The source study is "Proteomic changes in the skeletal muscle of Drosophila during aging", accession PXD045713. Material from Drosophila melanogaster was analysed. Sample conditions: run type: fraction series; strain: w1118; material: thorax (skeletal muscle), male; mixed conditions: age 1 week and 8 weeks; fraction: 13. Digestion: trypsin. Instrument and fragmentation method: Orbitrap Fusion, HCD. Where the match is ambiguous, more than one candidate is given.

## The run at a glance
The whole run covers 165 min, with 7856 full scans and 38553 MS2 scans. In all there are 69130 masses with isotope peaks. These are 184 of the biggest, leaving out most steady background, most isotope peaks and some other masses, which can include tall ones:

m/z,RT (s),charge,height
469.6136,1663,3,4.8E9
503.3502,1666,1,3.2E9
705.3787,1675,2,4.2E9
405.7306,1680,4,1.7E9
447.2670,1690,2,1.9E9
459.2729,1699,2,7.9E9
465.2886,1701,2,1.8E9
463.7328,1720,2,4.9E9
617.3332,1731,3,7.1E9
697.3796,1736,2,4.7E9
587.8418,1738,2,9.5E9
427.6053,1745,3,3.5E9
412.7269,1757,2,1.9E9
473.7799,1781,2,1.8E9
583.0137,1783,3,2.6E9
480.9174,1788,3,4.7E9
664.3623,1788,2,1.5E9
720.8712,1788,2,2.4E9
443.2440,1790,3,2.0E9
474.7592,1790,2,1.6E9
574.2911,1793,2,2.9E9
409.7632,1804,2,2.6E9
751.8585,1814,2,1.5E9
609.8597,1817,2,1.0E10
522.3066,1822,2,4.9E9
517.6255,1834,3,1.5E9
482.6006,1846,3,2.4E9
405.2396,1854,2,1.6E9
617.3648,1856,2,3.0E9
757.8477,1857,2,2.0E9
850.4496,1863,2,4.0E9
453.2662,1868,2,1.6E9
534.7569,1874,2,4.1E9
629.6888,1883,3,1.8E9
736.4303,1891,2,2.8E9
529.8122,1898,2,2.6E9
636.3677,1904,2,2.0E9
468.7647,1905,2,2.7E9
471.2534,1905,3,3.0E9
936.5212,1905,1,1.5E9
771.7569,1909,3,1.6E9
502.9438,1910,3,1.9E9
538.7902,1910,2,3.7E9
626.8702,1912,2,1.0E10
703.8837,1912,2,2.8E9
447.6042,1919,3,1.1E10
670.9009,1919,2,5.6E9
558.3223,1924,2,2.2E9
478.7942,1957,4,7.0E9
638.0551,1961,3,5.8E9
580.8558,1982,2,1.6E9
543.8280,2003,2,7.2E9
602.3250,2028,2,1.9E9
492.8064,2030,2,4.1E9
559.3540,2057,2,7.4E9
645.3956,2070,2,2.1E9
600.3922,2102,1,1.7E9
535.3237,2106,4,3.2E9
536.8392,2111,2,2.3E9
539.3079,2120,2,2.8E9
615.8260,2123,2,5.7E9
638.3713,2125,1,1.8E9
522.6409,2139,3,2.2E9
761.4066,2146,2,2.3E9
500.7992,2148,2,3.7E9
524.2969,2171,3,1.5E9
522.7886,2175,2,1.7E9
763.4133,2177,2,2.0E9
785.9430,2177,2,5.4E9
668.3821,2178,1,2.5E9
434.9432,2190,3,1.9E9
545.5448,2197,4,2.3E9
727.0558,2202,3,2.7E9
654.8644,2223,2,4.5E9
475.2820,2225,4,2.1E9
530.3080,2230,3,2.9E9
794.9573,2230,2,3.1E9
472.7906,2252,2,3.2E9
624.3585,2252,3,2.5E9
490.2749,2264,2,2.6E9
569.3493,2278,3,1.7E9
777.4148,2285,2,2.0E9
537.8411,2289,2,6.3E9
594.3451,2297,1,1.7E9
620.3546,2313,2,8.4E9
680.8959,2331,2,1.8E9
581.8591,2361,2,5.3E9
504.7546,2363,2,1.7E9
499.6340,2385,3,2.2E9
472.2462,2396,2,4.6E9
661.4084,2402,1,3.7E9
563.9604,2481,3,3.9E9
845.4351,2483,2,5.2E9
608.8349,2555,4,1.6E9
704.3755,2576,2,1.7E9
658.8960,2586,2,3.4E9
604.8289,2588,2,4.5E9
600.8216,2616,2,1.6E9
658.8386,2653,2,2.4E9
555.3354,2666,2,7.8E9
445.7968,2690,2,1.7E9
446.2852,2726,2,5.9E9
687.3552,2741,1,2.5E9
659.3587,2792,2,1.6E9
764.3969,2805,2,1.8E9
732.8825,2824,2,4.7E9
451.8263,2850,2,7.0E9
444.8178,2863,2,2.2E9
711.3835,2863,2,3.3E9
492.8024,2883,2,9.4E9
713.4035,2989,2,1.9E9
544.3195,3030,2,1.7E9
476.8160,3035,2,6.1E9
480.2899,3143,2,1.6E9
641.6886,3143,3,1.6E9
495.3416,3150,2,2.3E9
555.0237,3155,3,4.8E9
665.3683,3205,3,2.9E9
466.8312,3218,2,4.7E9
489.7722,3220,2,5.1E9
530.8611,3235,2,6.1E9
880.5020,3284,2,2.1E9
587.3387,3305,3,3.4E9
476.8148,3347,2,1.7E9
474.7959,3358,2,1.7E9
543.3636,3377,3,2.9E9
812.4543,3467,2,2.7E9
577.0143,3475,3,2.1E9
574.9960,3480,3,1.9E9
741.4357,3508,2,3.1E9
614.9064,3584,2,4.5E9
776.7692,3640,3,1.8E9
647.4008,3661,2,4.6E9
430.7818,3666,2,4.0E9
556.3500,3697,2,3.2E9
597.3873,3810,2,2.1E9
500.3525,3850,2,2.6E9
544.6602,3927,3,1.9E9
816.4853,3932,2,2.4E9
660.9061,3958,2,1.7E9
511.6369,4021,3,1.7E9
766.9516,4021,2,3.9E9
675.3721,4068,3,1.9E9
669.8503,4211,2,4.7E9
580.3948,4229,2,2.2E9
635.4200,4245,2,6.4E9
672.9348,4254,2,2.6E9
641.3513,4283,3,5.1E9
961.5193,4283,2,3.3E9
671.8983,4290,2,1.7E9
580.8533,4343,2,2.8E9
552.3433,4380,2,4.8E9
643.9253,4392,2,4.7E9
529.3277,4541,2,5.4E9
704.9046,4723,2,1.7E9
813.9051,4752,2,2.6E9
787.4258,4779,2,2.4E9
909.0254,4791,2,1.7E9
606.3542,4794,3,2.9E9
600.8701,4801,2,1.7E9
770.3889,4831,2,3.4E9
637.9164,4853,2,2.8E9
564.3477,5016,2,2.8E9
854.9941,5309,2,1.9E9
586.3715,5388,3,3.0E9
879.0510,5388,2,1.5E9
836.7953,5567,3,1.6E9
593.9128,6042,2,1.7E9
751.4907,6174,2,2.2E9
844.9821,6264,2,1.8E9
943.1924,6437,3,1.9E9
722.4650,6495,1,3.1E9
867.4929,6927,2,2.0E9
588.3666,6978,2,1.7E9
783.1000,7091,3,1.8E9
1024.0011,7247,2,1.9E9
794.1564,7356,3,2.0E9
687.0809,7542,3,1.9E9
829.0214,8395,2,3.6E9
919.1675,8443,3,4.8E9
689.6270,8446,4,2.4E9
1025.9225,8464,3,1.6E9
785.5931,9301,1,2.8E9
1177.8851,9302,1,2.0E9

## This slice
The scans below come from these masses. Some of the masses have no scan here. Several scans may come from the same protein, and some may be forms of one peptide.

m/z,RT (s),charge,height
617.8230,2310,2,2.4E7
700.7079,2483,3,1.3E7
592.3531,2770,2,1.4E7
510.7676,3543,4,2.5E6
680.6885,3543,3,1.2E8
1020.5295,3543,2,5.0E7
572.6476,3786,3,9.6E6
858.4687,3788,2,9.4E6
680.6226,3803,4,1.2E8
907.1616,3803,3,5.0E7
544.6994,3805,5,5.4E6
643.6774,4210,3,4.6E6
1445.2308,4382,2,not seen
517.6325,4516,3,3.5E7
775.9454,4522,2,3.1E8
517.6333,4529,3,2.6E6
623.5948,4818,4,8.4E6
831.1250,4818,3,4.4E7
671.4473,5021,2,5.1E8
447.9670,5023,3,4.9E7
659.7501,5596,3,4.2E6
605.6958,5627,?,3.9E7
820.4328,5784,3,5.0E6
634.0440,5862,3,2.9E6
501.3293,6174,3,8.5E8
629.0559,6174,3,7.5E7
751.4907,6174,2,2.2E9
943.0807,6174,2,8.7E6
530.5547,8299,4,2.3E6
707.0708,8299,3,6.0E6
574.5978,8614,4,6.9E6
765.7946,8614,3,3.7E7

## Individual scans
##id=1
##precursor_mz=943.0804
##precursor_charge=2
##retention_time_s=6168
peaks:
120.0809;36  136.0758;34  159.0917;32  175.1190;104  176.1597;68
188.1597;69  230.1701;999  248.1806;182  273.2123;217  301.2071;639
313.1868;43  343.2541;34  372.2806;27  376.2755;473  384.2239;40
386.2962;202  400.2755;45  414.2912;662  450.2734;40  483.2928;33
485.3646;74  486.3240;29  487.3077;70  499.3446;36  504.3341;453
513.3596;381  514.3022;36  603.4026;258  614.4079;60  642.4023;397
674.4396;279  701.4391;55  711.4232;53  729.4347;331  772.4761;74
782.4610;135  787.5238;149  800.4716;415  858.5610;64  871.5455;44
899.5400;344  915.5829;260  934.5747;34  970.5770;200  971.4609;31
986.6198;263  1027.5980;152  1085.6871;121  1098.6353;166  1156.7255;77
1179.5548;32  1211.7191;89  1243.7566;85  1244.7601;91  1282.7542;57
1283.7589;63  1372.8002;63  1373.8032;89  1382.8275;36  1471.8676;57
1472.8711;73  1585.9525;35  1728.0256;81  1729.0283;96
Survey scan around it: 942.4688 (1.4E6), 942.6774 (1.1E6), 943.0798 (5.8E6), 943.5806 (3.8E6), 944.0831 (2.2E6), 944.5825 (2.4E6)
Putative peptide: [+229.1629]-AIVESAVAGALAVQK[+229.1629] - 99%
Source protein: Gag protein (gag, O01350)
Explained peaks:
m/z 230.17: whole tag
m/z 273.21: a1
m/z 301.21: b1
m/z 313.19: internal AGAL
m/z 376.28: y1
m/z 386.30: a2
m/z 414.29: b2
m/z 485.36: a3
m/z 486.32: y2-H2O
m/z 487.31: y2-NH3
m/z 504.33: y2
m/z 513.36: b3
m/z 603.40: y3
m/z 614.41: a4
m/z 642.40: b4
m/z 674.44: y4
m/z 701.44: a5
m/z 711.42: b5-H2O
m/z 729.43: b5
m/z 772.48: a6
m/z 782.46: b6-H2O
m/z 787.52: y5
m/z 800.47: b6
m/z 858.56: y6
m/z 871.55: a7
m/z 899.54: b7
m/z 915.58: y7
m/z 934.57: precursor-NH3(2+)
m/z 970.58: b8
m/z 986.62: y8
m/z 1027.60: b9
m/z 1085.69: y9
m/z 1098.64: b10
m/z 1156.73: y10
m/z 1211.72: b11
m/z 1243.76: y11
m/z 1244.76: y11 isotope
m/z 1282.75: b12
m/z 1283.76: b12 isotope
m/z 1372.80: y12
m/z 1373.80: y12 isotope
m/z 1471.87: y13
m/z 1472.87: y13 isotope

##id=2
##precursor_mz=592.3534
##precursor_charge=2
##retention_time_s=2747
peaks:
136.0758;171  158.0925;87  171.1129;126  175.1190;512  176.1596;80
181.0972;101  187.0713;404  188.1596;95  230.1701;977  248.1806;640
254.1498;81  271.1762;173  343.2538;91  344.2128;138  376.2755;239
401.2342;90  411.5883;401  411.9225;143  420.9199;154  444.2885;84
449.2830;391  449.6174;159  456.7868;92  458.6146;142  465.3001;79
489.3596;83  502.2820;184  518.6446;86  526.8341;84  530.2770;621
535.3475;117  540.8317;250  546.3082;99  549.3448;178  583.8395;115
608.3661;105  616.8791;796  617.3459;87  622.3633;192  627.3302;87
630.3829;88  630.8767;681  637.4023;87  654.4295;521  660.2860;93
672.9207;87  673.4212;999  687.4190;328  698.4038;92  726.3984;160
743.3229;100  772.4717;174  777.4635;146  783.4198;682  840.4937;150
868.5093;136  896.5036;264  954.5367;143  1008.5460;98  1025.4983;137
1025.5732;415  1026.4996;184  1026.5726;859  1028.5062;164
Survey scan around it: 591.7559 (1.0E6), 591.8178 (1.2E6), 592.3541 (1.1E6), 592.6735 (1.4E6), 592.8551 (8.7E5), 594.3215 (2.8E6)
Putative peptide: [+229.1629]-NGEPVGILR - 99%
Source protein: RE37361p (Sardh, Q8IGS5)
Explained peaks:
m/z 158.09: y1-NH3
m/z 175.12: y1
m/z 230.17: whole tag
m/z 254.15: internal PVG
m/z 271.18: y2-NH3
m/z 344.21: b1
m/z 401.23: b2
m/z 502.28: a3
m/z 530.28: b3
m/z 583.84: precursor-NH3(2+)
m/z 627.33: b4
m/z 637.40: y6-NH3
m/z 654.43: y6
m/z 698.40: a5
m/z 726.40: b5
m/z 783.42: b6
m/z 840.49: y8
m/z 868.51: a7
m/z 896.50: b7

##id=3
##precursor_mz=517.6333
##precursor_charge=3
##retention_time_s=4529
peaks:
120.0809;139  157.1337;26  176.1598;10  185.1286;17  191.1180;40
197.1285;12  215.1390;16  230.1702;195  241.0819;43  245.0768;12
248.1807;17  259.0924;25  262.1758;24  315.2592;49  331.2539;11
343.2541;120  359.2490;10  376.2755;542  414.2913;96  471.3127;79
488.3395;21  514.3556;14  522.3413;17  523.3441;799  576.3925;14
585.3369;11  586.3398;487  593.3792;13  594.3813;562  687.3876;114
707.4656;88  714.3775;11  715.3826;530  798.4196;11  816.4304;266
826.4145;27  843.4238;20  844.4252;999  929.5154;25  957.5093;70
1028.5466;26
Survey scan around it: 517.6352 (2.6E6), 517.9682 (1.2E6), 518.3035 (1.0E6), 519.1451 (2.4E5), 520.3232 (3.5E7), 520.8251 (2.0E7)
Putative peptide: [+229.1629]-IAGDEELAFK[+229.1629] - 99%
Source protein: Lamin-C (LamC, Q03427)
Explained peaks:
m/z 120.08: immonium F
m/z 157.13: internal LA-CO
m/z 185.13: internal LA
m/z 230.17: whole tag
m/z 241.08: internal EE-H2O
m/z 245.08: internal DE
m/z 259.09: internal EE
m/z 262.18: y2(2+)
m/z 315.26: a1
m/z 343.25: b1
m/z 359.25: y1-NH3
m/z 376.28: y1
m/z 414.29: b2
m/z 471.31: b3
m/z 523.34: y2
m/z 586.34: b4
m/z 594.38: y3
m/z 687.39: a5
m/z 707.47: y4
m/z 715.38: b5
m/z 816.43: a6
m/z 826.41: b6-H2O
m/z 844.43: b6
m/z 929.52: a7
m/z 957.51: b7
m/z 1028.55: b8

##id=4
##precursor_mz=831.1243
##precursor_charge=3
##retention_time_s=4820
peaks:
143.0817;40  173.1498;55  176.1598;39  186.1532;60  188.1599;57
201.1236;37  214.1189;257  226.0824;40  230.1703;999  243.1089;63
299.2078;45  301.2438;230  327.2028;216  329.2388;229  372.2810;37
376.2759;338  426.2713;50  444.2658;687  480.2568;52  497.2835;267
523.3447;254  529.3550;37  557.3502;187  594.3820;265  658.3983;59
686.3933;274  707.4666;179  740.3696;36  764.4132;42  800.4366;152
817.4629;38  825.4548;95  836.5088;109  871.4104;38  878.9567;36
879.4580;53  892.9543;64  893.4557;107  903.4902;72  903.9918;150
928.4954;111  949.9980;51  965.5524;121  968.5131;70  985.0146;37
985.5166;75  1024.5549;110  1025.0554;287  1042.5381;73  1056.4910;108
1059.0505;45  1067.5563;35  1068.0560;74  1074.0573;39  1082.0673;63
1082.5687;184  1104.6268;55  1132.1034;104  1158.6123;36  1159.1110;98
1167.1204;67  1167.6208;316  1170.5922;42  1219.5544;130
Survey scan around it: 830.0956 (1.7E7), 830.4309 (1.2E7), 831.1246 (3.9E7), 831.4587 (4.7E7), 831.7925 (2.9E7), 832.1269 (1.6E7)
Putative peptide: [+229.1629]-VDLENQNQSLREELAFK[+229.1629] - 99%
Source protein: Lamin-C (LamC, Q03427)
Explained peaks:
m/z 201.12: internal SL
m/z 230.17: whole tag
m/z 243.11: internal NQ
m/z 301.24: a1
m/z 329.24: b1
m/z 376.28: y1
m/z 444.27: b2
m/z 523.34: y2
m/z 529.36: a3
m/z 557.35: b3
m/z 594.38: y3
m/z 658.40: a4
m/z 686.39: b4
m/z 707.47: y4
m/z 800.44: b5
m/z 825.45: precursor-NH3(3+)
m/z 836.51: y5
m/z 892.95: b13(2+)
m/z 893.46: b13(2+) isotope
m/z 903.49: y13(2+)
m/z 903.99: y13(2+) isotope
m/z 928.50: b6
m/z 965.55: y6
m/z 985.01: b15(2+)
m/z 985.52: b15(2+) isotope
m/z 1024.55: y15(2+)
m/z 1042.54: b7
m/z 1082.07: y16(2+)
m/z 1104.63: y7-NH3
m/z 1170.59: b8

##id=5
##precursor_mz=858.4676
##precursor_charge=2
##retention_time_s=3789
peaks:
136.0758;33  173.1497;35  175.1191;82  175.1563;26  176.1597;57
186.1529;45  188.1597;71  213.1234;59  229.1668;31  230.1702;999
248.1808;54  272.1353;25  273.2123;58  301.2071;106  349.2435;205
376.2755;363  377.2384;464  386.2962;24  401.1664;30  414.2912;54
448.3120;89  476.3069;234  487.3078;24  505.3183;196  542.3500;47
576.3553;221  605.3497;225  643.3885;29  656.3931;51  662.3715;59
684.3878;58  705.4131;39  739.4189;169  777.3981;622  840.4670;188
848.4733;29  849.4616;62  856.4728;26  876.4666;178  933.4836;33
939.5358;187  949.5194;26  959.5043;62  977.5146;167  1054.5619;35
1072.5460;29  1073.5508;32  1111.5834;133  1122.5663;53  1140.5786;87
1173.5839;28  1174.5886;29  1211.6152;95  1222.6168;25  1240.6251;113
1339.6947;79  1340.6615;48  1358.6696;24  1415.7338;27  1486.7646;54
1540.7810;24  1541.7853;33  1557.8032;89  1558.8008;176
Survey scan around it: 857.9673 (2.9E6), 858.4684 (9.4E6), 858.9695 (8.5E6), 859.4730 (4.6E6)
Putative peptide: [+229.1629]-FVEGDVTYAEK[+229.1629] - 99%
Source protein: T-complex protein 1 subunit theta (CCT8, Q7K3J0)
Explained peaks:
m/z 136.08: immonium Y
m/z 230.17: whole tag
m/z 349.24: a1
m/z 376.28: y1
m/z 377.24: b1
m/z 401.17: internal VEGD
m/z 448.31: a2
m/z 476.31: b2
m/z 487.31: y2-H2O
m/z 505.32: y2
m/z 576.36: y3
m/z 605.35: b3
m/z 662.37: b4
m/z 739.42: y4
m/z 777.40: b5
m/z 840.47: y5
m/z 848.47: a6
m/z 849.46: precursor-H2O(2+)
m/z 876.47: b6
m/z 939.54: y6
m/z 949.52: a7
m/z 959.50: b7-H2O
m/z 977.51: b7
m/z 1054.56: y7
m/z 1111.58: y8
m/z 1122.57: b8-H2O
m/z 1140.58: b8
m/z 1211.62: b9
m/z 1222.62: y9-H2O
m/z 1240.63: y9
m/z 1339.69: y10
m/z 1340.66: b10

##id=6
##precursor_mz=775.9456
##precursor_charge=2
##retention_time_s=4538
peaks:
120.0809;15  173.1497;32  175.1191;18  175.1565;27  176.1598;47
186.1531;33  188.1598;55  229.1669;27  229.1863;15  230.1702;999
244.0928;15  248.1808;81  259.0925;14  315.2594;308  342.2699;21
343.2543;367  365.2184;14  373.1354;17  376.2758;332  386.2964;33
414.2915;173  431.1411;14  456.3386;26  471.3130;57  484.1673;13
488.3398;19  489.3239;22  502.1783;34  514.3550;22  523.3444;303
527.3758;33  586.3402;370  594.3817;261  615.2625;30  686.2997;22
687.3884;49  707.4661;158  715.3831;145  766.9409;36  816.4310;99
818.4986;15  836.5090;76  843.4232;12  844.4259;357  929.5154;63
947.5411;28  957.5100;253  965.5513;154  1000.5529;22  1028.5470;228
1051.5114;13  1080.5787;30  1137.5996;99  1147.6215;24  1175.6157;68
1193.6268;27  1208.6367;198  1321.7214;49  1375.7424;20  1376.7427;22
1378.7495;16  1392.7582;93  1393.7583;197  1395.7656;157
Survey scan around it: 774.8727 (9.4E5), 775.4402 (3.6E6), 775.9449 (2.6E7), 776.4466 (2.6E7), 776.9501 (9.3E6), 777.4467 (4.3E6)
Same neutral mass as scan 3, in a different charge state and at about the same time. Recurring here: that scan's b5, b6, b7, b8, y1, y2, y3 and y4.
Putative peptide: [+229.1629]-IAGDEELAFK[+229.1629] - 99%
Source protein: Lamin-C (LamC, Q03427)
Explained peaks:
m/z 120.08: immonium F
m/z 230.17: whole tag
m/z 244.09: internal AGD
m/z 259.09: internal EE
m/z 315.26: a1
m/z 343.25: b1
m/z 373.14: internal AGDE
m/z 376.28: y1
m/z 386.30: a2
m/z 414.29: b2
m/z 431.14: internal GDEE
m/z 471.31: b3
m/z 523.34: y2
m/z 586.34: b4
m/z 594.38: y3
m/z 687.39: a5
m/z 707.47: y4
m/z 715.38: b5
m/z 766.94: precursor-H2O(2+)
m/z 816.43: a6
m/z 818.50: y5-H2O
m/z 836.51: y5
m/z 844.43: b6
m/z 929.52: a7
m/z 947.54: y6-H2O
m/z 957.51: b7
m/z 965.55: y6
m/z 1000.55: a8
m/z 1028.55: b8
m/z 1080.58: y7
m/z 1137.60: y8
m/z 1147.62: a9
m/z 1175.62: b9
m/z 1208.64: y9

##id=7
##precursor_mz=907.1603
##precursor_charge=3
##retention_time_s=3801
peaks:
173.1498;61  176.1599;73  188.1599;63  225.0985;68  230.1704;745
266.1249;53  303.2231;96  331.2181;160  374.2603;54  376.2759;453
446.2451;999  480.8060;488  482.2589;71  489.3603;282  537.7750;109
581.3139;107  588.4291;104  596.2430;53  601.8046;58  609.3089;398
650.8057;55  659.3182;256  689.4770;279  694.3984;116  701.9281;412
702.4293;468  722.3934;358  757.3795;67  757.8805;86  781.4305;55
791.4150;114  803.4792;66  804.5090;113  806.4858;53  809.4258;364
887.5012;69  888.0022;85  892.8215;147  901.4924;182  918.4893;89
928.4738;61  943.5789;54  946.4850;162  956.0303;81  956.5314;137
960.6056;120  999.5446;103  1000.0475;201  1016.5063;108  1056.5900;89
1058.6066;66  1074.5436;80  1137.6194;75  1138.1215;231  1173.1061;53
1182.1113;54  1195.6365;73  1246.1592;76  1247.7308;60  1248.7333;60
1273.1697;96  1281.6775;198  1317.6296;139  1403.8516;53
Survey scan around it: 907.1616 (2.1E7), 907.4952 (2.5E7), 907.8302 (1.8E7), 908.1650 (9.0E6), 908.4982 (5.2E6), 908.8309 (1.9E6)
Putative peptide: [+229.1629]-TDYLSHQQDITIDRDTVLK[+229.1629] - 99%
Source protein: Uncharacterized protein, isoform M (CG8154, M9PF57)
Explained peaks:
m/z 225.10: internal SH
m/z 230.17: whole tag
m/z 266.12: internal HQ
m/z 303.22: a1
m/z 331.22: b1
m/z 376.28: y1
m/z 446.25: b2
m/z 480.81: y6(2+)
m/z 489.36: y2
m/z 537.78: b7(2+)
m/z 581.31: a3
m/z 588.43: y3
m/z 601.80: b8(2+)
m/z 609.31: b3
m/z 650.81: b9-NH3(2+)
m/z 659.32: b9(2+)
m/z 689.48: y4
m/z 694.40: a4
m/z 701.93: y10(2+)
m/z 702.43: y10(2+) isotope
m/z 722.39: b4
m/z 757.38: b11-H2O(2+)
m/z 757.88: b11-H2O(2+) isotope
m/z 781.43: a5
m/z 791.42: b5-H2O
m/z 804.51: y5
m/z 809.43: b5
m/z 887.50: y13(2+)
m/z 888.00: y13(2+) isotope
m/z 901.49: precursor-NH3(3+)
m/z 918.49: a6
m/z 928.47: b6-H2O
m/z 943.58: y6-NH3
m/z 946.49: b6
m/z 956.03: y14(2+)
m/z 956.53: y14(2+) isotope
m/z 960.61: y6
m/z 999.54: y15(2+)
m/z 1000.05: y15(2+) isotope
m/z 1058.61: y7-NH3
m/z 1074.54: b7
m/z 1137.62: y17(2+)
m/z 1317.63: b9

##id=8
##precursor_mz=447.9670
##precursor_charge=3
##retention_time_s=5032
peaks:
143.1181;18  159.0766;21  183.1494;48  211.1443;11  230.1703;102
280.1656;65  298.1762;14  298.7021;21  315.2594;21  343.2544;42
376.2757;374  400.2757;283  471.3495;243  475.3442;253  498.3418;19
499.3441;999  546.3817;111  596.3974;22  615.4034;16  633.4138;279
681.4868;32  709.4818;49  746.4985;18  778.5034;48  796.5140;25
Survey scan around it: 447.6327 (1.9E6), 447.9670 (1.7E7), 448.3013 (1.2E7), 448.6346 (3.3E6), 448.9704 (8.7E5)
Putative peptide: [+229.1629]-LGVPISAVK[+229.1629] - 99%
Source protein: Malate dehydrogenase (Mdh1, Q8MQS7)
Explained peaks:
m/z 159.08: internal SA
m/z 183.15: internal PI-CO
m/z 211.14: internal PI
m/z 230.17: whole tag
m/z 280.17: internal PIS-H2O
m/z 298.18: internal PIS
m/z 315.26: a1
m/z 343.25: b1
m/z 376.28: y1
m/z 400.28: b2
m/z 471.35: a3
m/z 475.34: y2
m/z 499.34: b3
m/z 546.38: y3
m/z 596.40: b4
m/z 615.40: y4-H2O
m/z 633.41: y4
m/z 681.49: a5
m/z 709.48: b5
m/z 746.50: y5
m/z 778.50: b6-H2O
m/z 796.51: b6

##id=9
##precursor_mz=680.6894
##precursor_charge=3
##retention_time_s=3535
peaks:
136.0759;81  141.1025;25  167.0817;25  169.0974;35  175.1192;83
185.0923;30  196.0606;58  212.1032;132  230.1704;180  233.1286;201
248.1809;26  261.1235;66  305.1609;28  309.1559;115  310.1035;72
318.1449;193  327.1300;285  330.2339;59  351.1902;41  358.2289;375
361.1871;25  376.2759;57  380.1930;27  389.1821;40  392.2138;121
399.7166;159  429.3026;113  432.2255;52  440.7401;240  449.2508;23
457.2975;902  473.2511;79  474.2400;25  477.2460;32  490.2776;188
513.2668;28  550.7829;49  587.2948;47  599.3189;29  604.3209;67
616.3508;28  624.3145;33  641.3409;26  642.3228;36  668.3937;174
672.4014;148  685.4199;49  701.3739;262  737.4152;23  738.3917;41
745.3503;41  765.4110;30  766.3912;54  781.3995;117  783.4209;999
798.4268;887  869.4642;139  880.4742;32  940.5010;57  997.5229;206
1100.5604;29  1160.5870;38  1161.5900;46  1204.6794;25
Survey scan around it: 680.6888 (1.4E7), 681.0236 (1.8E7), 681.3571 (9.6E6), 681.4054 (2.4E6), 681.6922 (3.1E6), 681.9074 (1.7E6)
Putative peptide: [+229.1629]-QVPNDPYGAAPPNPAFR - 99%
Source protein: RIC3 acetylcholine receptor chaperone, isoform C (RIC-3, Q9W2N4)
Explained peaks:
m/z 136.08: immonium Y
m/z 141.10: internal AP-CO
m/z 169.10: internal AP
m/z 175.12: y1
m/z 212.10: internal PN
m/z 230.17: whole tag
m/z 233.13: internal PY-CO
m/z 261.12: internal PY
m/z 305.16: y2-NH3
m/z 309.16: internal PPN
m/z 318.14: internal PYG
m/z 327.13: internal PND
m/z 330.23: a1
m/z 351.19: y6(2+)
m/z 358.23: b1
m/z 380.19: internal APPN
m/z 389.18: internal PYGA
m/z 399.72: y7(2+)
m/z 429.30: a2
m/z 457.30: b2
m/z 473.25: y4-NH3
m/z 477.25: internal PPNPA
m/z 490.28: y4
m/z 587.29: y5-NH3
m/z 604.32: y5
m/z 624.31: internal PPNPAF
m/z 668.39: b4
m/z 701.37: y6
m/z 765.41: b5-H2O
m/z 766.39: b5-NH3
m/z 781.40: y7-NH3
m/z 783.42: b5
m/z 798.43: y7
m/z 869.46: y8
m/z 880.47: b6
m/z 940.50: y9
m/z 997.52: y10
m/z 1100.56: b8
m/z 1160.59: y11
m/z 1161.59: y11 isotope

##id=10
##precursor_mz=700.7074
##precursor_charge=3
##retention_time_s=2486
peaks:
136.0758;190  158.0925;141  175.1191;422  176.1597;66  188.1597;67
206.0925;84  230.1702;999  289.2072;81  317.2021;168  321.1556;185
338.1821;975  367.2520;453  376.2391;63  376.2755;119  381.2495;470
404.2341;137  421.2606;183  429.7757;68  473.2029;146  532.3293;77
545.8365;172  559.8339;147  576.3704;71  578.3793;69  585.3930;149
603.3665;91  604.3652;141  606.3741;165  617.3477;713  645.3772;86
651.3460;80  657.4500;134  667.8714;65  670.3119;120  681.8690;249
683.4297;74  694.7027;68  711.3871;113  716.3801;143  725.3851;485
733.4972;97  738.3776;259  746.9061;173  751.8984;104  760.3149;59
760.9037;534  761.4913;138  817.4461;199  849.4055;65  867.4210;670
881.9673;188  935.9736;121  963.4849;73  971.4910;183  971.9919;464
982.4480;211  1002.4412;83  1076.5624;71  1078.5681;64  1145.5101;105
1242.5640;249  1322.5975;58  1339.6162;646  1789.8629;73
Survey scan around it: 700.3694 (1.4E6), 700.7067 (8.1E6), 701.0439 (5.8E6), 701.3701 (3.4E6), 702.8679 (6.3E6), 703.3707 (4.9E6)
Putative peptide: [+229.1629]-SSK[+229.1629]PPYDESALEYR - 99%
Source protein: RNA-binding protein spenito (nito, Q7KMJ6)
Explained peaks:
m/z 136.08: immonium Y
m/z 158.09: y1-NH3
m/z 175.12: y1
m/z 230.17: whole tag
m/z 289.21: a1
m/z 317.20: b1
m/z 321.16: y2-NH3
m/z 338.18: y2
m/z 376.24: a2
m/z 381.25: b3(2+)
m/z 404.23: b2
m/z 421.26: b4-NH3(2+)
m/z 429.78: b4(2+)
m/z 473.20: internal PPYD
m/z 559.83: b6(2+)
m/z 617.35: b7(2+)
m/z 651.35: y5
m/z 670.31: y11(2+)
m/z 681.87: b8(2+)
m/z 694.70: precursor-H2O(3+)
m/z 716.38: b9-H2O(2+)
m/z 725.39: b9(2+)
m/z 733.50: a3
m/z 738.38: y6
m/z 751.90: b10-H2O(2+)
m/z 760.90: b10(2+)
m/z 761.49: b3
m/z 817.45: b11(2+)
m/z 849.41: y7-H2O
m/z 867.42: y7
m/z 881.97: b12(2+)
m/z 982.45: y8
m/z 1145.51: y9
m/z 1242.56: y10
m/z 1322.60: y11-NH3
m/z 1339.62: y11

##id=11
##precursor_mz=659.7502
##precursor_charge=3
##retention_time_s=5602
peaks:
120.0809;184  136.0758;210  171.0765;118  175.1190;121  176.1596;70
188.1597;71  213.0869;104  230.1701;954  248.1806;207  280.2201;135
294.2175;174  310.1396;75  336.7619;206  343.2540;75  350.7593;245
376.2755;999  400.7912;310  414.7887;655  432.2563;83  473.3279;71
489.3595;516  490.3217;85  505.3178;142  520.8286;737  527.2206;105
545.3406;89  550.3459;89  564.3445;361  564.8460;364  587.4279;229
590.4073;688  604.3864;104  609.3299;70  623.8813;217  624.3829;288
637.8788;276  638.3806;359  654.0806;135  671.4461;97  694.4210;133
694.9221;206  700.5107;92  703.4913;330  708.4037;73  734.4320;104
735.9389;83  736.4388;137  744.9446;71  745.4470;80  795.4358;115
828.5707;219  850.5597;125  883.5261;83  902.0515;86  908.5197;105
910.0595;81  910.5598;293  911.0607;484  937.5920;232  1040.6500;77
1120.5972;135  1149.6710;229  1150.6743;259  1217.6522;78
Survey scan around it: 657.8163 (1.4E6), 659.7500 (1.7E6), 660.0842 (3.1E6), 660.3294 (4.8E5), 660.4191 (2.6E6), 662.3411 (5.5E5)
Putative peptide: [+229.1629]-K[+229.1629]IQPDSFLTLK[+229.1629] - 99%
Source protein: Gp150, isoform D (Gp150, Q8MLT4)
Explained peaks:
m/z 120.08: immonium F
m/z 213.09: internal PD
m/z 230.17: whole tag
m/z 294.22: b1(2+)
m/z 350.76: b2(2+)
m/z 376.28: y1
m/z 414.79: b3(2+)
m/z 489.36: y2
m/z 520.83: b5(2+)
m/z 564.34: b6(2+)
m/z 564.85: b6(2+) isotope
m/z 587.43: b1
m/z 590.41: y3
m/z 637.88: b7(2+)
m/z 638.38: b7(2+) isotope
m/z 654.08: precursor-NH3(3+)
m/z 694.42: b8(2+)
m/z 694.92: b8(2+) isotope
m/z 700.51: b2
m/z 703.49: y4
m/z 735.94: b9-H2O(2+)
m/z 736.44: b9-H2O(2+) isotope
m/z 744.94: b9(2+)
m/z 745.45: b9(2+) isotope
m/z 828.57: b3
m/z 850.56: y5
m/z 937.59: y6
m/z 1040.65: b5
m/z 1149.67: y8
m/z 1150.67: y8 isotope

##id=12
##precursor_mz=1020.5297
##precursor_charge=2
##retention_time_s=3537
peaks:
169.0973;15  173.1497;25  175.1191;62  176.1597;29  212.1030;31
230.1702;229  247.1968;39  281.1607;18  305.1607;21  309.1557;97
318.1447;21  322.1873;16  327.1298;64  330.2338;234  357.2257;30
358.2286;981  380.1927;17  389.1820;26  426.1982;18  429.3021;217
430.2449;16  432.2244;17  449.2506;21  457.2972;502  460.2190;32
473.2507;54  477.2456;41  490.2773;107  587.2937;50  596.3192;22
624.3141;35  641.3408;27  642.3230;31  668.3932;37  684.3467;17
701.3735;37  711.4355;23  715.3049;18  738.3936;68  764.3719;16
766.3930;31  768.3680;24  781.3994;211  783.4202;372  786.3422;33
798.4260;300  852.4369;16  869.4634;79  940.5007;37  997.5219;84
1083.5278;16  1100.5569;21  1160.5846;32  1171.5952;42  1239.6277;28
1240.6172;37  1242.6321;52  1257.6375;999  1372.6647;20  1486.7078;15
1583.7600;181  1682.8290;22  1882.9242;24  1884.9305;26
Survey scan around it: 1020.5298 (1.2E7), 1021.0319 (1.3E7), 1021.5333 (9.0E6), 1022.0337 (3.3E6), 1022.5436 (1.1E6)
The same neutral mass as scan 9, in a different charge state and at about the same time. Shared peaks include that scan's y1, y4, y6, y7, y8, y9, y10 and y11.
Putative peptide: [+229.1629]-QVPNDPYGAAPPNPAFR - 99%
Source protein: RIC3 acetylcholine receptor chaperone, isoform C (RIC-3, Q9W2N4)
Explained peaks:
m/z 169.10: internal AP
m/z 175.12: y1
m/z 212.10: internal PN
m/z 230.17: whole tag
m/z 305.16: y2-NH3
m/z 309.16: internal PPN
m/z 318.14: internal PYG
m/z 322.19: y2
m/z 327.13: internal PND
m/z 330.23: a1
m/z 358.23: b1
m/z 380.19: internal APPN
m/z 389.18: internal PYGA
m/z 426.20: internal VPND
m/z 429.30: a2
m/z 457.30: b2
m/z 460.22: internal PYGAA
m/z 473.25: y4-NH3
m/z 477.25: internal PPNPA
m/z 490.28: y4
m/z 587.29: y5-NH3
m/z 624.31: internal PPNPAF
m/z 668.39: b4
m/z 684.35: y6-NH3
m/z 701.37: y6
m/z 766.39: b5-NH3
m/z 781.40: y7-NH3
m/z 783.42: b5
m/z 798.43: y7
m/z 852.44: y8-NH3
m/z 869.46: y8
m/z 940.50: y9
m/z 997.52: y10
m/z 1083.53: b8-NH3
m/z 1100.56: b8
m/z 1160.58: y11
m/z 1171.60: b9
m/z 1240.62: y12-NH3
m/z 1242.63: b10
m/z 1257.64: y12
m/z 1372.66: y13
m/z 1486.71: y14
m/z 1583.76: y15
m/z 1682.83: y16

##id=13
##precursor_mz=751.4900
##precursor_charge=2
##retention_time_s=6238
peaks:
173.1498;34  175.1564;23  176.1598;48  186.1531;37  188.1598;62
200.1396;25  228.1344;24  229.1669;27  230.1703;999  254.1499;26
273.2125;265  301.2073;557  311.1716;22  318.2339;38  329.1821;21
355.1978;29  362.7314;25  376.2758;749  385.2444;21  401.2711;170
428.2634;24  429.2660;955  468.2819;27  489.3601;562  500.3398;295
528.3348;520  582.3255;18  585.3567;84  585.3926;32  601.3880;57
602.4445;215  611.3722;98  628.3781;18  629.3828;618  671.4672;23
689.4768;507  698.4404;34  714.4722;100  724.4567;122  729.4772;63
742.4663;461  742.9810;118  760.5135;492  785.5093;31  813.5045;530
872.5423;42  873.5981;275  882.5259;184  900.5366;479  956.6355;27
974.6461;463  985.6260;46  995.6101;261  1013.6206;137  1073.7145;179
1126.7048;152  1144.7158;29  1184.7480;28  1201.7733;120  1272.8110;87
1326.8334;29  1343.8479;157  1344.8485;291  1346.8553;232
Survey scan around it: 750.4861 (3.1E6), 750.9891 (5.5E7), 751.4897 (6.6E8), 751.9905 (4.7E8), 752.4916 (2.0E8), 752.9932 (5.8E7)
Putative peptide: [+229.1629]-AQVTLASILK[+229.1629] - 99%
Source protein: Phosphoglycerate mutase (Pgam1, Q9VAN7)
Explained peaks:
m/z 200.14: internal QV-CO
m/z 228.13: internal QV
m/z 230.17: whole tag
m/z 273.21: a1
m/z 301.21: b1
m/z 311.17: internal QVT-H2O
m/z 329.18: internal QVT
m/z 376.28: y1
m/z 385.24: internal VTLA
m/z 401.27: a2
m/z 429.27: b2
m/z 489.36: y2
m/z 500.34: a3
m/z 528.33: b3
m/z 601.39: y9(2+)
m/z 602.44: y3
m/z 611.37: b4-H2O
m/z 629.38: b4
m/z 671.47: y4-H2O
m/z 689.48: y4
m/z 714.47: a5
m/z 724.46: b5-H2O
m/z 742.47: b5
m/z 742.98: precursor-NH3(2+)
m/z 760.51: y5
m/z 785.51: a6
m/z 813.50: b6
m/z 872.54: a7
m/z 873.60: y6
m/z 882.53: b7-H2O
m/z 900.54: b7
m/z 956.64: y7-H2O
m/z 974.65: y7
m/z 985.63: a8
m/z 995.61: b8-H2O
m/z 1013.62: b8
m/z 1073.71: y8
m/z 1126.70: b9
m/z 1184.75: y9-NH3
m/z 1201.77: y9

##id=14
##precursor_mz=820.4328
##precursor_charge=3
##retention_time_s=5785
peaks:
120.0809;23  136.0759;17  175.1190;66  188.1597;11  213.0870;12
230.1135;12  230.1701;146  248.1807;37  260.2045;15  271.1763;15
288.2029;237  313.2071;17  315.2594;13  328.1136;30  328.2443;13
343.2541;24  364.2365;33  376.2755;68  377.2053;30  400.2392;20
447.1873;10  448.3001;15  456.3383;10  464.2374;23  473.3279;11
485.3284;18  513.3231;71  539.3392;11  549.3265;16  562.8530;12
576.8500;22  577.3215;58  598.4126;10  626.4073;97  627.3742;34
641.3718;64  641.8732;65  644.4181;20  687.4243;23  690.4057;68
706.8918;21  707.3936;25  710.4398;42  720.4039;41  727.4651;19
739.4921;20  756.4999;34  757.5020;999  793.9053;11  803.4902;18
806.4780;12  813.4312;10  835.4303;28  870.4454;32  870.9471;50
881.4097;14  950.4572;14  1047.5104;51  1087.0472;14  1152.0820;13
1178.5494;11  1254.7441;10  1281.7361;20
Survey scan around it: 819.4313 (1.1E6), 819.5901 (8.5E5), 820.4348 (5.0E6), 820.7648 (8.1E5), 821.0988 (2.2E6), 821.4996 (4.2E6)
Putative peptide: [+229.1629]-IIRDPVTQEMPDDFAVDIR - 99%
Source protein: Probable cytochrome P450 12e1, mitochondrial (Cyp12e1, Q9VGZ0)
Explained peaks:
m/z 120.08: immonium F
m/z 175.12: y1
m/z 230.17: whole tag
m/z 271.18: y2-NH3
m/z 288.20: y2
m/z 315.26: a1
m/z 328.11: internal PDD
m/z 343.25: b1
m/z 364.24: b4(2+)
m/z 456.34: b2
m/z 576.85: b8(2+)
m/z 641.37: b9(2+)
m/z 641.87: b9(2+) isotope
m/z 706.89: b10(2+)
m/z 707.39: b10(2+) isotope
m/z 710.44: b4-NH3
m/z 720.40: y6
m/z 727.47: b4
m/z 835.43: y7
m/z 870.45: b13(2+)
m/z 870.95: b13(2+) isotope
m/z 950.46: y8
m/z 1047.51: y9
m/z 1178.55: y10
m/z 1281.74: b9

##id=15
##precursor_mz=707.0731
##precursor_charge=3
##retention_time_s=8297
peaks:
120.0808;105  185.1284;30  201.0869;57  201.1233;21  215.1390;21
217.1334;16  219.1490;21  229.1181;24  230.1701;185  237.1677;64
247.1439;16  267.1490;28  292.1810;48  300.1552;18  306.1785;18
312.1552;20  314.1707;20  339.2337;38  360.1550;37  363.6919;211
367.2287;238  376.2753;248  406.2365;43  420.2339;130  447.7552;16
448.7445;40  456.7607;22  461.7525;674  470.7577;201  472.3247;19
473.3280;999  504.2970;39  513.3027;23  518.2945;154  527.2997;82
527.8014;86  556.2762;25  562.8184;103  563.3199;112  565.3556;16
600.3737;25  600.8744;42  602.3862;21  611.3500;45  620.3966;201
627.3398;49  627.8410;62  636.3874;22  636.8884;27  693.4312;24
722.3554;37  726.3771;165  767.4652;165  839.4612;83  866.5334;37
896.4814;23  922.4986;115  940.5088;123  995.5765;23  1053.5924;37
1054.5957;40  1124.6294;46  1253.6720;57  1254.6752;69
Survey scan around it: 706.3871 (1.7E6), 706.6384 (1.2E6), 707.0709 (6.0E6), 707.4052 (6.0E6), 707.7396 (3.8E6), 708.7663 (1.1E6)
Putative peptide: [+229.1629]-HPFDLTLAEVFFPK[+229.1629] - 99%
Source protein: Interleukin enhancer-binding factor 2 homolog (CG5641, Q9VG73)
Explained peaks:
m/z 120.08: immonium F
m/z 185.13: internal LA
m/z 201.09: internal AE
m/z 201.12: internal DL-CO
m/z 215.14: internal LT
m/z 219.15: internal VF-CO
m/z 229.12: internal DL
m/z 230.17: whole tag
m/z 237.17: y2(2+)
m/z 247.14: internal VF
m/z 300.16: internal AEV
m/z 306.18: b3(2+)
m/z 314.17: internal LAE
m/z 339.23: a1
m/z 360.16: internal PFD
m/z 363.69: b4(2+)
m/z 367.23: b1
m/z 376.28: y1
m/z 420.23: b5(2+)
m/z 461.75: b6-H2O(2+)
m/z 470.76: b6(2+)
m/z 473.33: y2
m/z 518.29: b7-H2O(2+)
m/z 527.30: b7(2+)
m/z 527.80: b7(2+) isotope
m/z 562.82: b8(2+)
m/z 563.32: b8(2+) isotope
m/z 602.39: y3-H2O
m/z 611.35: b3
m/z 620.40: y3
m/z 627.34: b9(2+)
m/z 627.84: b9(2+) isotope
m/z 726.38: b4
m/z 767.47: y4
m/z 839.46: b5
m/z 866.53: y5
m/z 922.50: b6-H2O
m/z 940.51: b6
m/z 995.58: y6
m/z 1053.59: b7
m/z 1054.60: b7 isotope
m/z 1124.63: b8
m/z 1253.67: b9
m/z 1254.68: b9 isotope

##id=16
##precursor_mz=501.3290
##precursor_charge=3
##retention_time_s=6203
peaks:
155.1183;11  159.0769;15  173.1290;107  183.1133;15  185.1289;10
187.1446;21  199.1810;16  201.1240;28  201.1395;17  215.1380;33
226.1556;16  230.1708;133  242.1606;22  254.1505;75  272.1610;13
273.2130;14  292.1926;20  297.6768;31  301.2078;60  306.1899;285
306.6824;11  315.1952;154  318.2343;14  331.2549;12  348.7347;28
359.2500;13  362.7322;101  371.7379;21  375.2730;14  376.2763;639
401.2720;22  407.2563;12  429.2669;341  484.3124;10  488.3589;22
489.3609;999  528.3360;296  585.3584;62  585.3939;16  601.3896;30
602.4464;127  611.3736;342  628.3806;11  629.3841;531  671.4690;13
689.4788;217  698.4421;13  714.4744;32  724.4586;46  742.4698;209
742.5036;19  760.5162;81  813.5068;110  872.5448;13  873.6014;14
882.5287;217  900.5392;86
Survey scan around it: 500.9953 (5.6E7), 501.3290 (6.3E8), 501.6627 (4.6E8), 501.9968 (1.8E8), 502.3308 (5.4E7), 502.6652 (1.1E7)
The same neutral mass as scan 13, in a different charge state. The peaks in common include that scan's b7, y1, y2, y3, y4, y5, y6 and y9(2+).
Putative peptide: [+229.1629]-AQVTLASILK[+229.1629] - 99%
Source protein: Phosphoglycerate mutase (Pgam1, Q9VAN7)
Explained peaks:
m/z 159.08: internal AS
m/z 173.13: internal VT-CO
m/z 183.11: internal VT-H2O
m/z 185.13: internal LA
m/z 187.14: internal TL-CO
m/z 201.12: internal VT
m/z 215.14: internal TL
m/z 230.17: whole tag
m/z 254.15: internal LAS-H2O
m/z 272.16: internal LAS
m/z 273.21: a1
m/z 301.21: b1
m/z 359.25: y1-NH3
m/z 376.28: y1
m/z 401.27: a2
m/z 429.27: b2
m/z 489.36: y2
m/z 528.34: b3
m/z 601.39: y9(2+)
m/z 602.45: y3
m/z 611.37: b4-H2O
m/z 629.38: b4
m/z 671.47: y4-H2O
m/z 689.48: y4
m/z 714.47: a5
m/z 724.46: b5-H2O
m/z 742.47: b5
m/z 742.50: y5-H2O
m/z 760.52: y5
m/z 813.51: b6
m/z 872.54: a7
m/z 873.60: y6
m/z 882.53: b7-H2O
m/z 900.54: b7

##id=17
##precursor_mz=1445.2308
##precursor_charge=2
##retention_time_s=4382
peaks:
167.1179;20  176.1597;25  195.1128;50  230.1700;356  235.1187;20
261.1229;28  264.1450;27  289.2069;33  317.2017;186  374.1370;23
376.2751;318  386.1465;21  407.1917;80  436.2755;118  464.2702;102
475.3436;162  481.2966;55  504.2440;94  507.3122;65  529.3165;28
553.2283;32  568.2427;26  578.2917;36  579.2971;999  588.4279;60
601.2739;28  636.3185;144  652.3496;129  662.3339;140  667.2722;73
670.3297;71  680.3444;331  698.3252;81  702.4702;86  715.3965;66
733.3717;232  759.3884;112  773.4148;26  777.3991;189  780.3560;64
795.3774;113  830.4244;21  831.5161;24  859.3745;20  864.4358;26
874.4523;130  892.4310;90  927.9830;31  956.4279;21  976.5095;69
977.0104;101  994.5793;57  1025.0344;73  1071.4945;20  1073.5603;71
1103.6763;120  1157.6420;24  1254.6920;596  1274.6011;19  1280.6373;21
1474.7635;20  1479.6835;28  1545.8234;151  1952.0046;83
Putative peptide: [+229.1629]-SFDTPPPPM[+15.9949]EPGHPYYENIVK[+229.1629] - 99%
Source protein: Phosphoglycerate mutase (Pgam1, Q9VAN7)
Explained peaks:
m/z 167.12: internal PP-CO
m/z 195.11: internal PP
m/z 230.17: whole tag
m/z 235.12: internal HP
m/z 261.12: internal PY
m/z 289.21: a1
m/z 317.20: b1
m/z 374.14: internal PM[+15.9949]E
m/z 376.28: y1
m/z 436.28: a2
m/z 464.27: b2
m/z 475.34: y2
m/z 553.23: internal PYYE
m/z 568.24: internal PPPM[+15.9949]E
m/z 579.30: b3
m/z 588.43: y3
m/z 652.35: a4
m/z 662.33: b4-H2O
m/z 667.27: internal PYYEN
m/z 680.34: b4
m/z 702.47: y4
m/z 759.39: b5-H2O
m/z 773.41: y11(2+)
m/z 777.40: b5
m/z 780.36: internal PYYENI
m/z 831.52: y5
m/z 874.45: b6
m/z 994.58: y6
m/z 1157.64: y7
m/z 1254.69: y8
m/z 1280.64: b10-CH4SO
m/z 1545.82: y11
m/z 1952.00: y15-CH4SO

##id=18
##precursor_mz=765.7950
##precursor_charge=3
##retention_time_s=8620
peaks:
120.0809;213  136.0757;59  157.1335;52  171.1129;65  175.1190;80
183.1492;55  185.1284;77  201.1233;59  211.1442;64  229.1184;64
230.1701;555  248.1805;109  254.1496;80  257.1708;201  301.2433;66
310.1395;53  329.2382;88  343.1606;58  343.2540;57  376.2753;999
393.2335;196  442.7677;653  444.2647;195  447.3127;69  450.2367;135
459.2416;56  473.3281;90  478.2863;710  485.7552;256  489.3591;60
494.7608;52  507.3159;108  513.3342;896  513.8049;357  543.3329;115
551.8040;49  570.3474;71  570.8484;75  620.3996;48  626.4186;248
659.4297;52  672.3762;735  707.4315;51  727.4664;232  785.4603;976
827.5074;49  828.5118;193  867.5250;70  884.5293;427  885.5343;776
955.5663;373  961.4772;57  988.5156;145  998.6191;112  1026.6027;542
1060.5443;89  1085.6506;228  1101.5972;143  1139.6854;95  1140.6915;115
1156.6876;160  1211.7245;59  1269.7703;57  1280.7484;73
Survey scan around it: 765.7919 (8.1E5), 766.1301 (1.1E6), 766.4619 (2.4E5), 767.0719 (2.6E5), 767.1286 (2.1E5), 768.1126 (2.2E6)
Putative peptide: [+229.1629]-VDVEIVAALASLGTTIHK[+229.1629] - 99%
Source protein: Adenylosuccinate lyase (Adsl, Q95SP9)
Explained peaks:
m/z 157.13: internal AL-CO
m/z 171.11: internal VA
m/z 185.13: internal AL
m/z 201.12: internal SL
m/z 229.12: internal VE
m/z 230.17: whole tag
m/z 257.17: y2(2+)
m/z 301.24: a1
m/z 329.24: b1
m/z 376.28: y1
m/z 444.26: b2
m/z 513.33: y2
m/z 543.33: b3
m/z 626.42: y3
m/z 672.38: b4
m/z 727.47: y4
m/z 785.46: b5
m/z 828.51: y5
m/z 867.53: y6-H2O
m/z 884.53: b6
m/z 885.53: y6
m/z 955.57: b7
m/z 998.62: y7
m/z 1026.60: b8
m/z 1085.65: y8
m/z 1139.69: b9
m/z 1140.69: b9 isotope
m/z 1156.69: y9
m/z 1269.77: y10

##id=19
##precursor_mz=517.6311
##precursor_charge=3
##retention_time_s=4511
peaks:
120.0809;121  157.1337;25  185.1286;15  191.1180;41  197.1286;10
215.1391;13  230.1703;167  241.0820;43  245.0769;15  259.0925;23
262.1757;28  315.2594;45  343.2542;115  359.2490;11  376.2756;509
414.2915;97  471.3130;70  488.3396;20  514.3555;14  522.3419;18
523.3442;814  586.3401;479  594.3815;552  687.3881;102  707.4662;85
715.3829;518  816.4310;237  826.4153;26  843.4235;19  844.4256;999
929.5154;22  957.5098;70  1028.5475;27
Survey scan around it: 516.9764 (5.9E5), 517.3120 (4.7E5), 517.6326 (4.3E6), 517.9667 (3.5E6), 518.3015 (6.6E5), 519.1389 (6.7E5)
The same neutral mass as scan 6, at another charge and at about the same time. Shared peaks include scan 6's b5, b6, b7, b8, y1, y2, y3 and y4.
Putative peptide: [+229.1629]-IAGDEELAFK[+229.1629] - 99%
Source protein: Lamin-C (LamC, Q03427)
Explained peaks:
m/z 120.08: immonium F
m/z 157.13: internal LA-CO
m/z 185.13: internal LA
m/z 230.17: whole tag
m/z 241.08: internal EE-H2O
m/z 245.08: internal DE
m/z 259.09: internal EE
m/z 262.18: y2(2+)
m/z 315.26: a1
m/z 343.25: b1
m/z 359.25: y1-NH3
m/z 376.28: y1
m/z 414.29: b2
m/z 471.31: b3
m/z 523.34: y2
m/z 586.34: b4
m/z 594.38: y3
m/z 687.39: a5
m/z 707.47: y4
m/z 715.38: b5
m/z 816.43: a6
m/z 826.42: b6-H2O
m/z 844.43: b6
m/z 929.52: a7
m/z 957.51: b7
m/z 1028.55: b8

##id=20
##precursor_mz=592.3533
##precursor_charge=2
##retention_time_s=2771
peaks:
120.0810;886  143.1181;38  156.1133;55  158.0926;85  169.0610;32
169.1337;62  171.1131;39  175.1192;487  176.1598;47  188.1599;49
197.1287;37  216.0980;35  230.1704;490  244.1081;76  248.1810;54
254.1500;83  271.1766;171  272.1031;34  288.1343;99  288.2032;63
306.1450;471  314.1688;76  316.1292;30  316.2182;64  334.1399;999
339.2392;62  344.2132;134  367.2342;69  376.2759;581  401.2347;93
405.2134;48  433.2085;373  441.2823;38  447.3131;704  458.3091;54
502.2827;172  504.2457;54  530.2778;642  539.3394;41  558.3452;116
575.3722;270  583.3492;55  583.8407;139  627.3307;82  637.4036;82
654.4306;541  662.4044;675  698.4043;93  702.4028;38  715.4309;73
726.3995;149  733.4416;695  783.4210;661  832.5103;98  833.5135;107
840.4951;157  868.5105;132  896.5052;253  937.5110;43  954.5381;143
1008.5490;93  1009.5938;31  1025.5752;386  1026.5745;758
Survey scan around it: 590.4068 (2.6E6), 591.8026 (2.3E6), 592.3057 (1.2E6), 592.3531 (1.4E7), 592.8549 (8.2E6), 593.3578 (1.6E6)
The same precursor as scan 2 and at about the same time. Recurring here: scan 2's b3, b4, b5, b6, b7, y1, y6 and y8.
Putative peptide: [+229.1629]-NGEPVGILR - 99%
Source protein: RE37361p (Sardh, Q8IGS5)
Explained peaks:
m/z 158.09: y1-NH3
m/z 175.12: y1
m/z 230.17: whole tag
m/z 254.15: internal PVG
m/z 271.18: y2-NH3
m/z 288.20: y2
m/z 316.22: a1
m/z 344.21: b1
m/z 367.23: internal PVGI
m/z 401.23: b2
m/z 441.28: y4-NH3
m/z 458.31: y4
m/z 502.28: a3
m/z 530.28: b3
m/z 583.35: precursor-H2O(2+)
m/z 583.84: precursor-NH3(2+)
m/z 627.33: b4
m/z 637.40: y6-NH3
m/z 654.43: y6
m/z 698.40: a5
m/z 726.40: b5
m/z 783.42: b6
m/z 840.50: y8
m/z 868.51: a7
m/z 896.51: b7
m/z 1009.59: b8

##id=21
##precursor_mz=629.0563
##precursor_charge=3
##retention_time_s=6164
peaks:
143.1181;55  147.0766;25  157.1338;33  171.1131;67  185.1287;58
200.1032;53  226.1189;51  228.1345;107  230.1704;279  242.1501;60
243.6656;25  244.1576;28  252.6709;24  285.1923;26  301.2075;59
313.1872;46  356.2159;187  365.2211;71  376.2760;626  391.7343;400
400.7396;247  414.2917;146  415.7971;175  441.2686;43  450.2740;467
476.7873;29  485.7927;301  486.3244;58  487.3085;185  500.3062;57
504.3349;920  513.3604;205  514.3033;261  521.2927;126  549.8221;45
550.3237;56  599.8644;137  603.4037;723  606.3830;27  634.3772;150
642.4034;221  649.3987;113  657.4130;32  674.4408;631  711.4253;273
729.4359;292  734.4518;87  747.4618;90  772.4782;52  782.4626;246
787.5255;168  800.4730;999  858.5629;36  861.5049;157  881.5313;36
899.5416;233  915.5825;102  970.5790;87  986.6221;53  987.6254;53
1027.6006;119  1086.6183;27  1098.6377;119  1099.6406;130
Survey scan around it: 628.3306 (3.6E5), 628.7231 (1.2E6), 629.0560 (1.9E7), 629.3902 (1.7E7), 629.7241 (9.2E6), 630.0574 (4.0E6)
Same neutral mass as scan 1, in a different charge state and at about the same time. Shared peaks include scan 1's y1, y2, y3, y4, y5, y6, y7 and y8.
Putative peptide: [+229.1629]-AIVESAVAGALAVQK[+229.1629] - 99%
Source protein: Gag protein (gag, O01350)
Explained peaks:
m/z 143.12: internal AV-CO
m/z 157.13: internal AL-CO
m/z 171.11: internal AV
m/z 185.13: internal AL
m/z 200.10: internal AGA
m/z 228.13: internal VQ
m/z 230.17: whole tag
m/z 242.15: internal AVA
m/z 244.16: y2-NH3(2+)
m/z 252.67: y2(2+)
m/z 301.21: b1
m/z 313.19: internal AGAL
m/z 376.28: y1
m/z 414.29: b2
m/z 486.32: y2-H2O
m/z 487.31: y2-NH3
m/z 504.33: y2
m/z 513.36: b3
m/z 603.40: y3
m/z 642.40: b4
m/z 657.41: y4-NH3
m/z 674.44: y4
m/z 711.43: b5-H2O
m/z 729.44: b5
m/z 772.48: a6
m/z 782.46: b6-H2O
m/z 787.53: y5
m/z 800.47: b6
m/z 858.56: y6
m/z 881.53: b7-H2O
m/z 899.54: b7
m/z 915.58: y7
m/z 970.58: b8
m/z 986.62: y8
m/z 987.63: y8 isotope
m/z 1027.60: b9
m/z 1098.64: b10
m/z 1099.64: b10 isotope

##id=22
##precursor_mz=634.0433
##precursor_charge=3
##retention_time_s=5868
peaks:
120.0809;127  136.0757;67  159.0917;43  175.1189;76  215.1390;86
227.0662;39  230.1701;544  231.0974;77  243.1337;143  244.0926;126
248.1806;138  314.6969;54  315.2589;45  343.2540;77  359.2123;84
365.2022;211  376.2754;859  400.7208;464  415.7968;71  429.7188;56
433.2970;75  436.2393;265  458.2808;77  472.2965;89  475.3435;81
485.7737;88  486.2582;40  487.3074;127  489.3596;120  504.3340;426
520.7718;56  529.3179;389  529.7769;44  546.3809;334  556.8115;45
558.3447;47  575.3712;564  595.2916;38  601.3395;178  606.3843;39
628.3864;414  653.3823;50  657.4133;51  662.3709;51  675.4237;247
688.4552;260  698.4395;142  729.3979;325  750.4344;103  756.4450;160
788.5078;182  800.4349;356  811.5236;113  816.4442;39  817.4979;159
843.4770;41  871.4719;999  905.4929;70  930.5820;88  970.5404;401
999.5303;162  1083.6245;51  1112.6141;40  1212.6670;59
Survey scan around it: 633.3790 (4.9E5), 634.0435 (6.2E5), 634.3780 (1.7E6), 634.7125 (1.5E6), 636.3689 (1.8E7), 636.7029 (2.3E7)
Putative peptide: [+229.1629]-EIEQAAVLELAQK[+229.1629] - 99%
Source protein: SD17974p (EG:125H10.1, O76874)
Explained peaks:
m/z 215.14: internal IE-CO
m/z 230.17: whole tag
m/z 243.13: internal IE
m/z 359.21: b1
m/z 376.28: y1
m/z 472.30: b2
m/z 487.31: y2-NH3
m/z 504.33: y2
m/z 558.34: y3-NH3
m/z 575.37: y3
m/z 601.34: b3
m/z 688.46: y4
m/z 729.40: b4
m/z 800.43: b5
m/z 817.50: y5
m/z 843.48: a6
m/z 871.47: b6
m/z 930.58: y6
m/z 970.54: b7
m/z 1083.62: b8
m/z 1212.67: b9

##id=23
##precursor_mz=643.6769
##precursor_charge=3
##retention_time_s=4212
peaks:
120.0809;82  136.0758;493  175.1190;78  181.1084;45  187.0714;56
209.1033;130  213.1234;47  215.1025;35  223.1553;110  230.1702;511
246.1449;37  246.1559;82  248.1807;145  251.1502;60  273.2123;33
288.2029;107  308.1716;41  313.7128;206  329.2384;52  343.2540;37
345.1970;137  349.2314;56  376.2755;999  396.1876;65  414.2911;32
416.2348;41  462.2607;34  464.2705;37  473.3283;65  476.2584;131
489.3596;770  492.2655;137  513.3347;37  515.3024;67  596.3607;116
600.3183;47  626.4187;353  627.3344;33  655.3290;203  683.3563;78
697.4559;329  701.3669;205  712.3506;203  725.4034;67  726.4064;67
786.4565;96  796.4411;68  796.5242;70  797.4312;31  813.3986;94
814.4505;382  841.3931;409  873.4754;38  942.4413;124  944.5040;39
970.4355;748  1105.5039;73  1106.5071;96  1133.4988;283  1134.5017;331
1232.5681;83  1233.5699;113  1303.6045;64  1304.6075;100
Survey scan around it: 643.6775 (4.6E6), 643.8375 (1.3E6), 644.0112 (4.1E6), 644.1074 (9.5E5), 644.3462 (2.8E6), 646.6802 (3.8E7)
Putative peptide: [+229.1629]-DFYGEEYVAHIK[+229.1629] - 99%
Source protein: CG12909 protein (CG12909, A0AP71)
Explained peaks:
m/z 120.08: immonium F
m/z 136.08: immonium Y
m/z 181.11: internal AH-CO
m/z 187.07: internal GE
m/z 209.10: internal AH
m/z 223.16: internal HI-CO
m/z 230.17: whole tag
m/z 251.15: internal HI
m/z 308.17: internal VAH
m/z 313.71: y3(2+)
m/z 345.20: b1
m/z 349.23: y4(2+)
m/z 376.28: y1
m/z 464.27: a2
m/z 489.36: y2
m/z 492.27: b2
m/z 626.42: y3
m/z 627.33: a3
m/z 655.33: b3
m/z 697.46: y4
m/z 712.35: b4
m/z 796.52: y5
m/z 813.40: a5
m/z 841.39: b5
m/z 942.44: a6
m/z 970.44: b6
m/z 1105.50: a7
m/z 1106.51: a7 isotope
m/z 1133.50: b7
m/z 1134.50: b7 isotope
m/z 1232.57: b8
m/z 1233.57: b8 isotope
m/z 1303.60: b9
m/z 1304.61: b9 isotope

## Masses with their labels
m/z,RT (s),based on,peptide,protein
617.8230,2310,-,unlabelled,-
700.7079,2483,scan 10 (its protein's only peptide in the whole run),[+229.1629]-SSK[+229.1629]PPYDESALEYR,nito (rests on one peptide)
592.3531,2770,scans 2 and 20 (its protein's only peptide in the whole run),[+229.1629]-NGEPVGILR,Sardh (rests on one peptide)
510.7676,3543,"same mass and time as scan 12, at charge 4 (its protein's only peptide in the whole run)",[+229.1629]-QVPNDPYGAAPPNPAFR,RIC-3 (rests on one peptide)
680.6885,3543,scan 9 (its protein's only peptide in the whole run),[+229.1629]-QVPNDPYGAAPPNPAFR,RIC-3 (rests on one peptide)
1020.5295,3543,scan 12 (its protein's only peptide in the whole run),[+229.1629]-QVPNDPYGAAPPNPAFR,RIC-3 (rests on one peptide)
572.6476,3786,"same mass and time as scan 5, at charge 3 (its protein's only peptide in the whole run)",[+229.1629]-FVEGDVTYAEK[+229.1629],CCT8 (rests on one peptide)
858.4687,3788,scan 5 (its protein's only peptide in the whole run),[+229.1629]-FVEGDVTYAEK[+229.1629],CCT8 (rests on one peptide)
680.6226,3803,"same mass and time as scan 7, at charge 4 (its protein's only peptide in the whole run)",[+229.1629]-TDYLSHQQDITIDRDTVLK[+229.1629],"Uncharacterized protein, isoform M (M9PF57) (rests on one peptide)"
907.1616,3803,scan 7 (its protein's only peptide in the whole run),[+229.1629]-TDYLSHQQDITIDRDTVLK[+229.1629],"Uncharacterized protein, isoform M (M9PF57) (rests on one peptide)"
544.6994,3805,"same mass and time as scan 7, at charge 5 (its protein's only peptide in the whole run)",[+229.1629]-TDYLSHQQDITIDRDTVLK[+229.1629],"Uncharacterized protein, isoform M (M9PF57) (rests on one peptide)"
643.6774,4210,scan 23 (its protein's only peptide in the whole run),[+229.1629]-DFYGEEYVAHIK[+229.1629],CG12909 protein (A0AP71) (rests on one peptide)
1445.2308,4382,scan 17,[+229.1629]-SFDTPPPPM[+15.9949]EPGHPYYENIVK[+229.1629],Pgam1
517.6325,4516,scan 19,[+229.1629]-IAGDEELAFK[+229.1629],LamC
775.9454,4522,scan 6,[+229.1629]-IAGDEELAFK[+229.1629],LamC
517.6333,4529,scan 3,[+229.1629]-IAGDEELAFK[+229.1629],LamC
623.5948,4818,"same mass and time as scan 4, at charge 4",[+229.1629]-VDLENQNQSLREELAFK[+229.1629],LamC
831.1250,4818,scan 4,[+229.1629]-VDLENQNQSLREELAFK[+229.1629],LamC
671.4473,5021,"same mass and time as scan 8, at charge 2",[+229.1629]-LGVPISAVK[+229.1629],Mdh1
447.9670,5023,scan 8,[+229.1629]-LGVPISAVK[+229.1629],Mdh1
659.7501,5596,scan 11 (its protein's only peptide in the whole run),[+229.1629]-K[+229.1629]IQPDSFLTLK[+229.1629],Gp150 (rests on one peptide)
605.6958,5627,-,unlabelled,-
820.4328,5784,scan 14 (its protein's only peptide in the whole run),[+229.1629]-IIRDPVTQEMPDDFAVDIR,Cyp12e1 (rests on one peptide)
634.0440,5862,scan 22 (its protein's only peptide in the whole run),[+229.1629]-EIEQAAVLELAQK[+229.1629],EG:125H10.1 (rests on one peptide)
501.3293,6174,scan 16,[+229.1629]-AQVTLASILK[+229.1629],Pgam1
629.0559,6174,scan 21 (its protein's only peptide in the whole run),[+229.1629]-AIVESAVAGALAVQK[+229.1629],gag (rests on one peptide)
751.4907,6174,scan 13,[+229.1629]-AQVTLASILK[+229.1629],Pgam1
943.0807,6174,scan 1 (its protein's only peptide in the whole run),[+229.1629]-AIVESAVAGALAVQK[+229.1629],gag (rests on one peptide)
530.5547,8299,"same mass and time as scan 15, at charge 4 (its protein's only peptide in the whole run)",[+229.1629]-HPFDLTLAEVFFPK[+229.1629],CG5641 (rests on one peptide)
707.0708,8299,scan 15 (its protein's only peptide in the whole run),[+229.1629]-HPFDLTLAEVFFPK[+229.1629],CG5641 (rests on one peptide)
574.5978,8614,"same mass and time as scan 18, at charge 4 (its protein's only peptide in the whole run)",[+229.1629]-VDVEIVAALASLGTTIHK[+229.1629],Adsl (rests on one peptide)
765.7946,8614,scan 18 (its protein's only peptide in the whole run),[+229.1629]-VDVEIVAALASLGTTIHK[+229.1629],Adsl (rests on one peptide)

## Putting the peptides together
- Scans 3, 4, 6 and 19: 2 peptides of Lamin-C (LamC, Q03427). These scans cover residues 206-222 and 512-521 of its 621 residues.
- Scans 13, 16 and 17: 2 peptides of Phosphoglycerate mutase (Pgam1, Q9VAN7). These scans cover residues 64-73 and 119-139 of its 255 residues.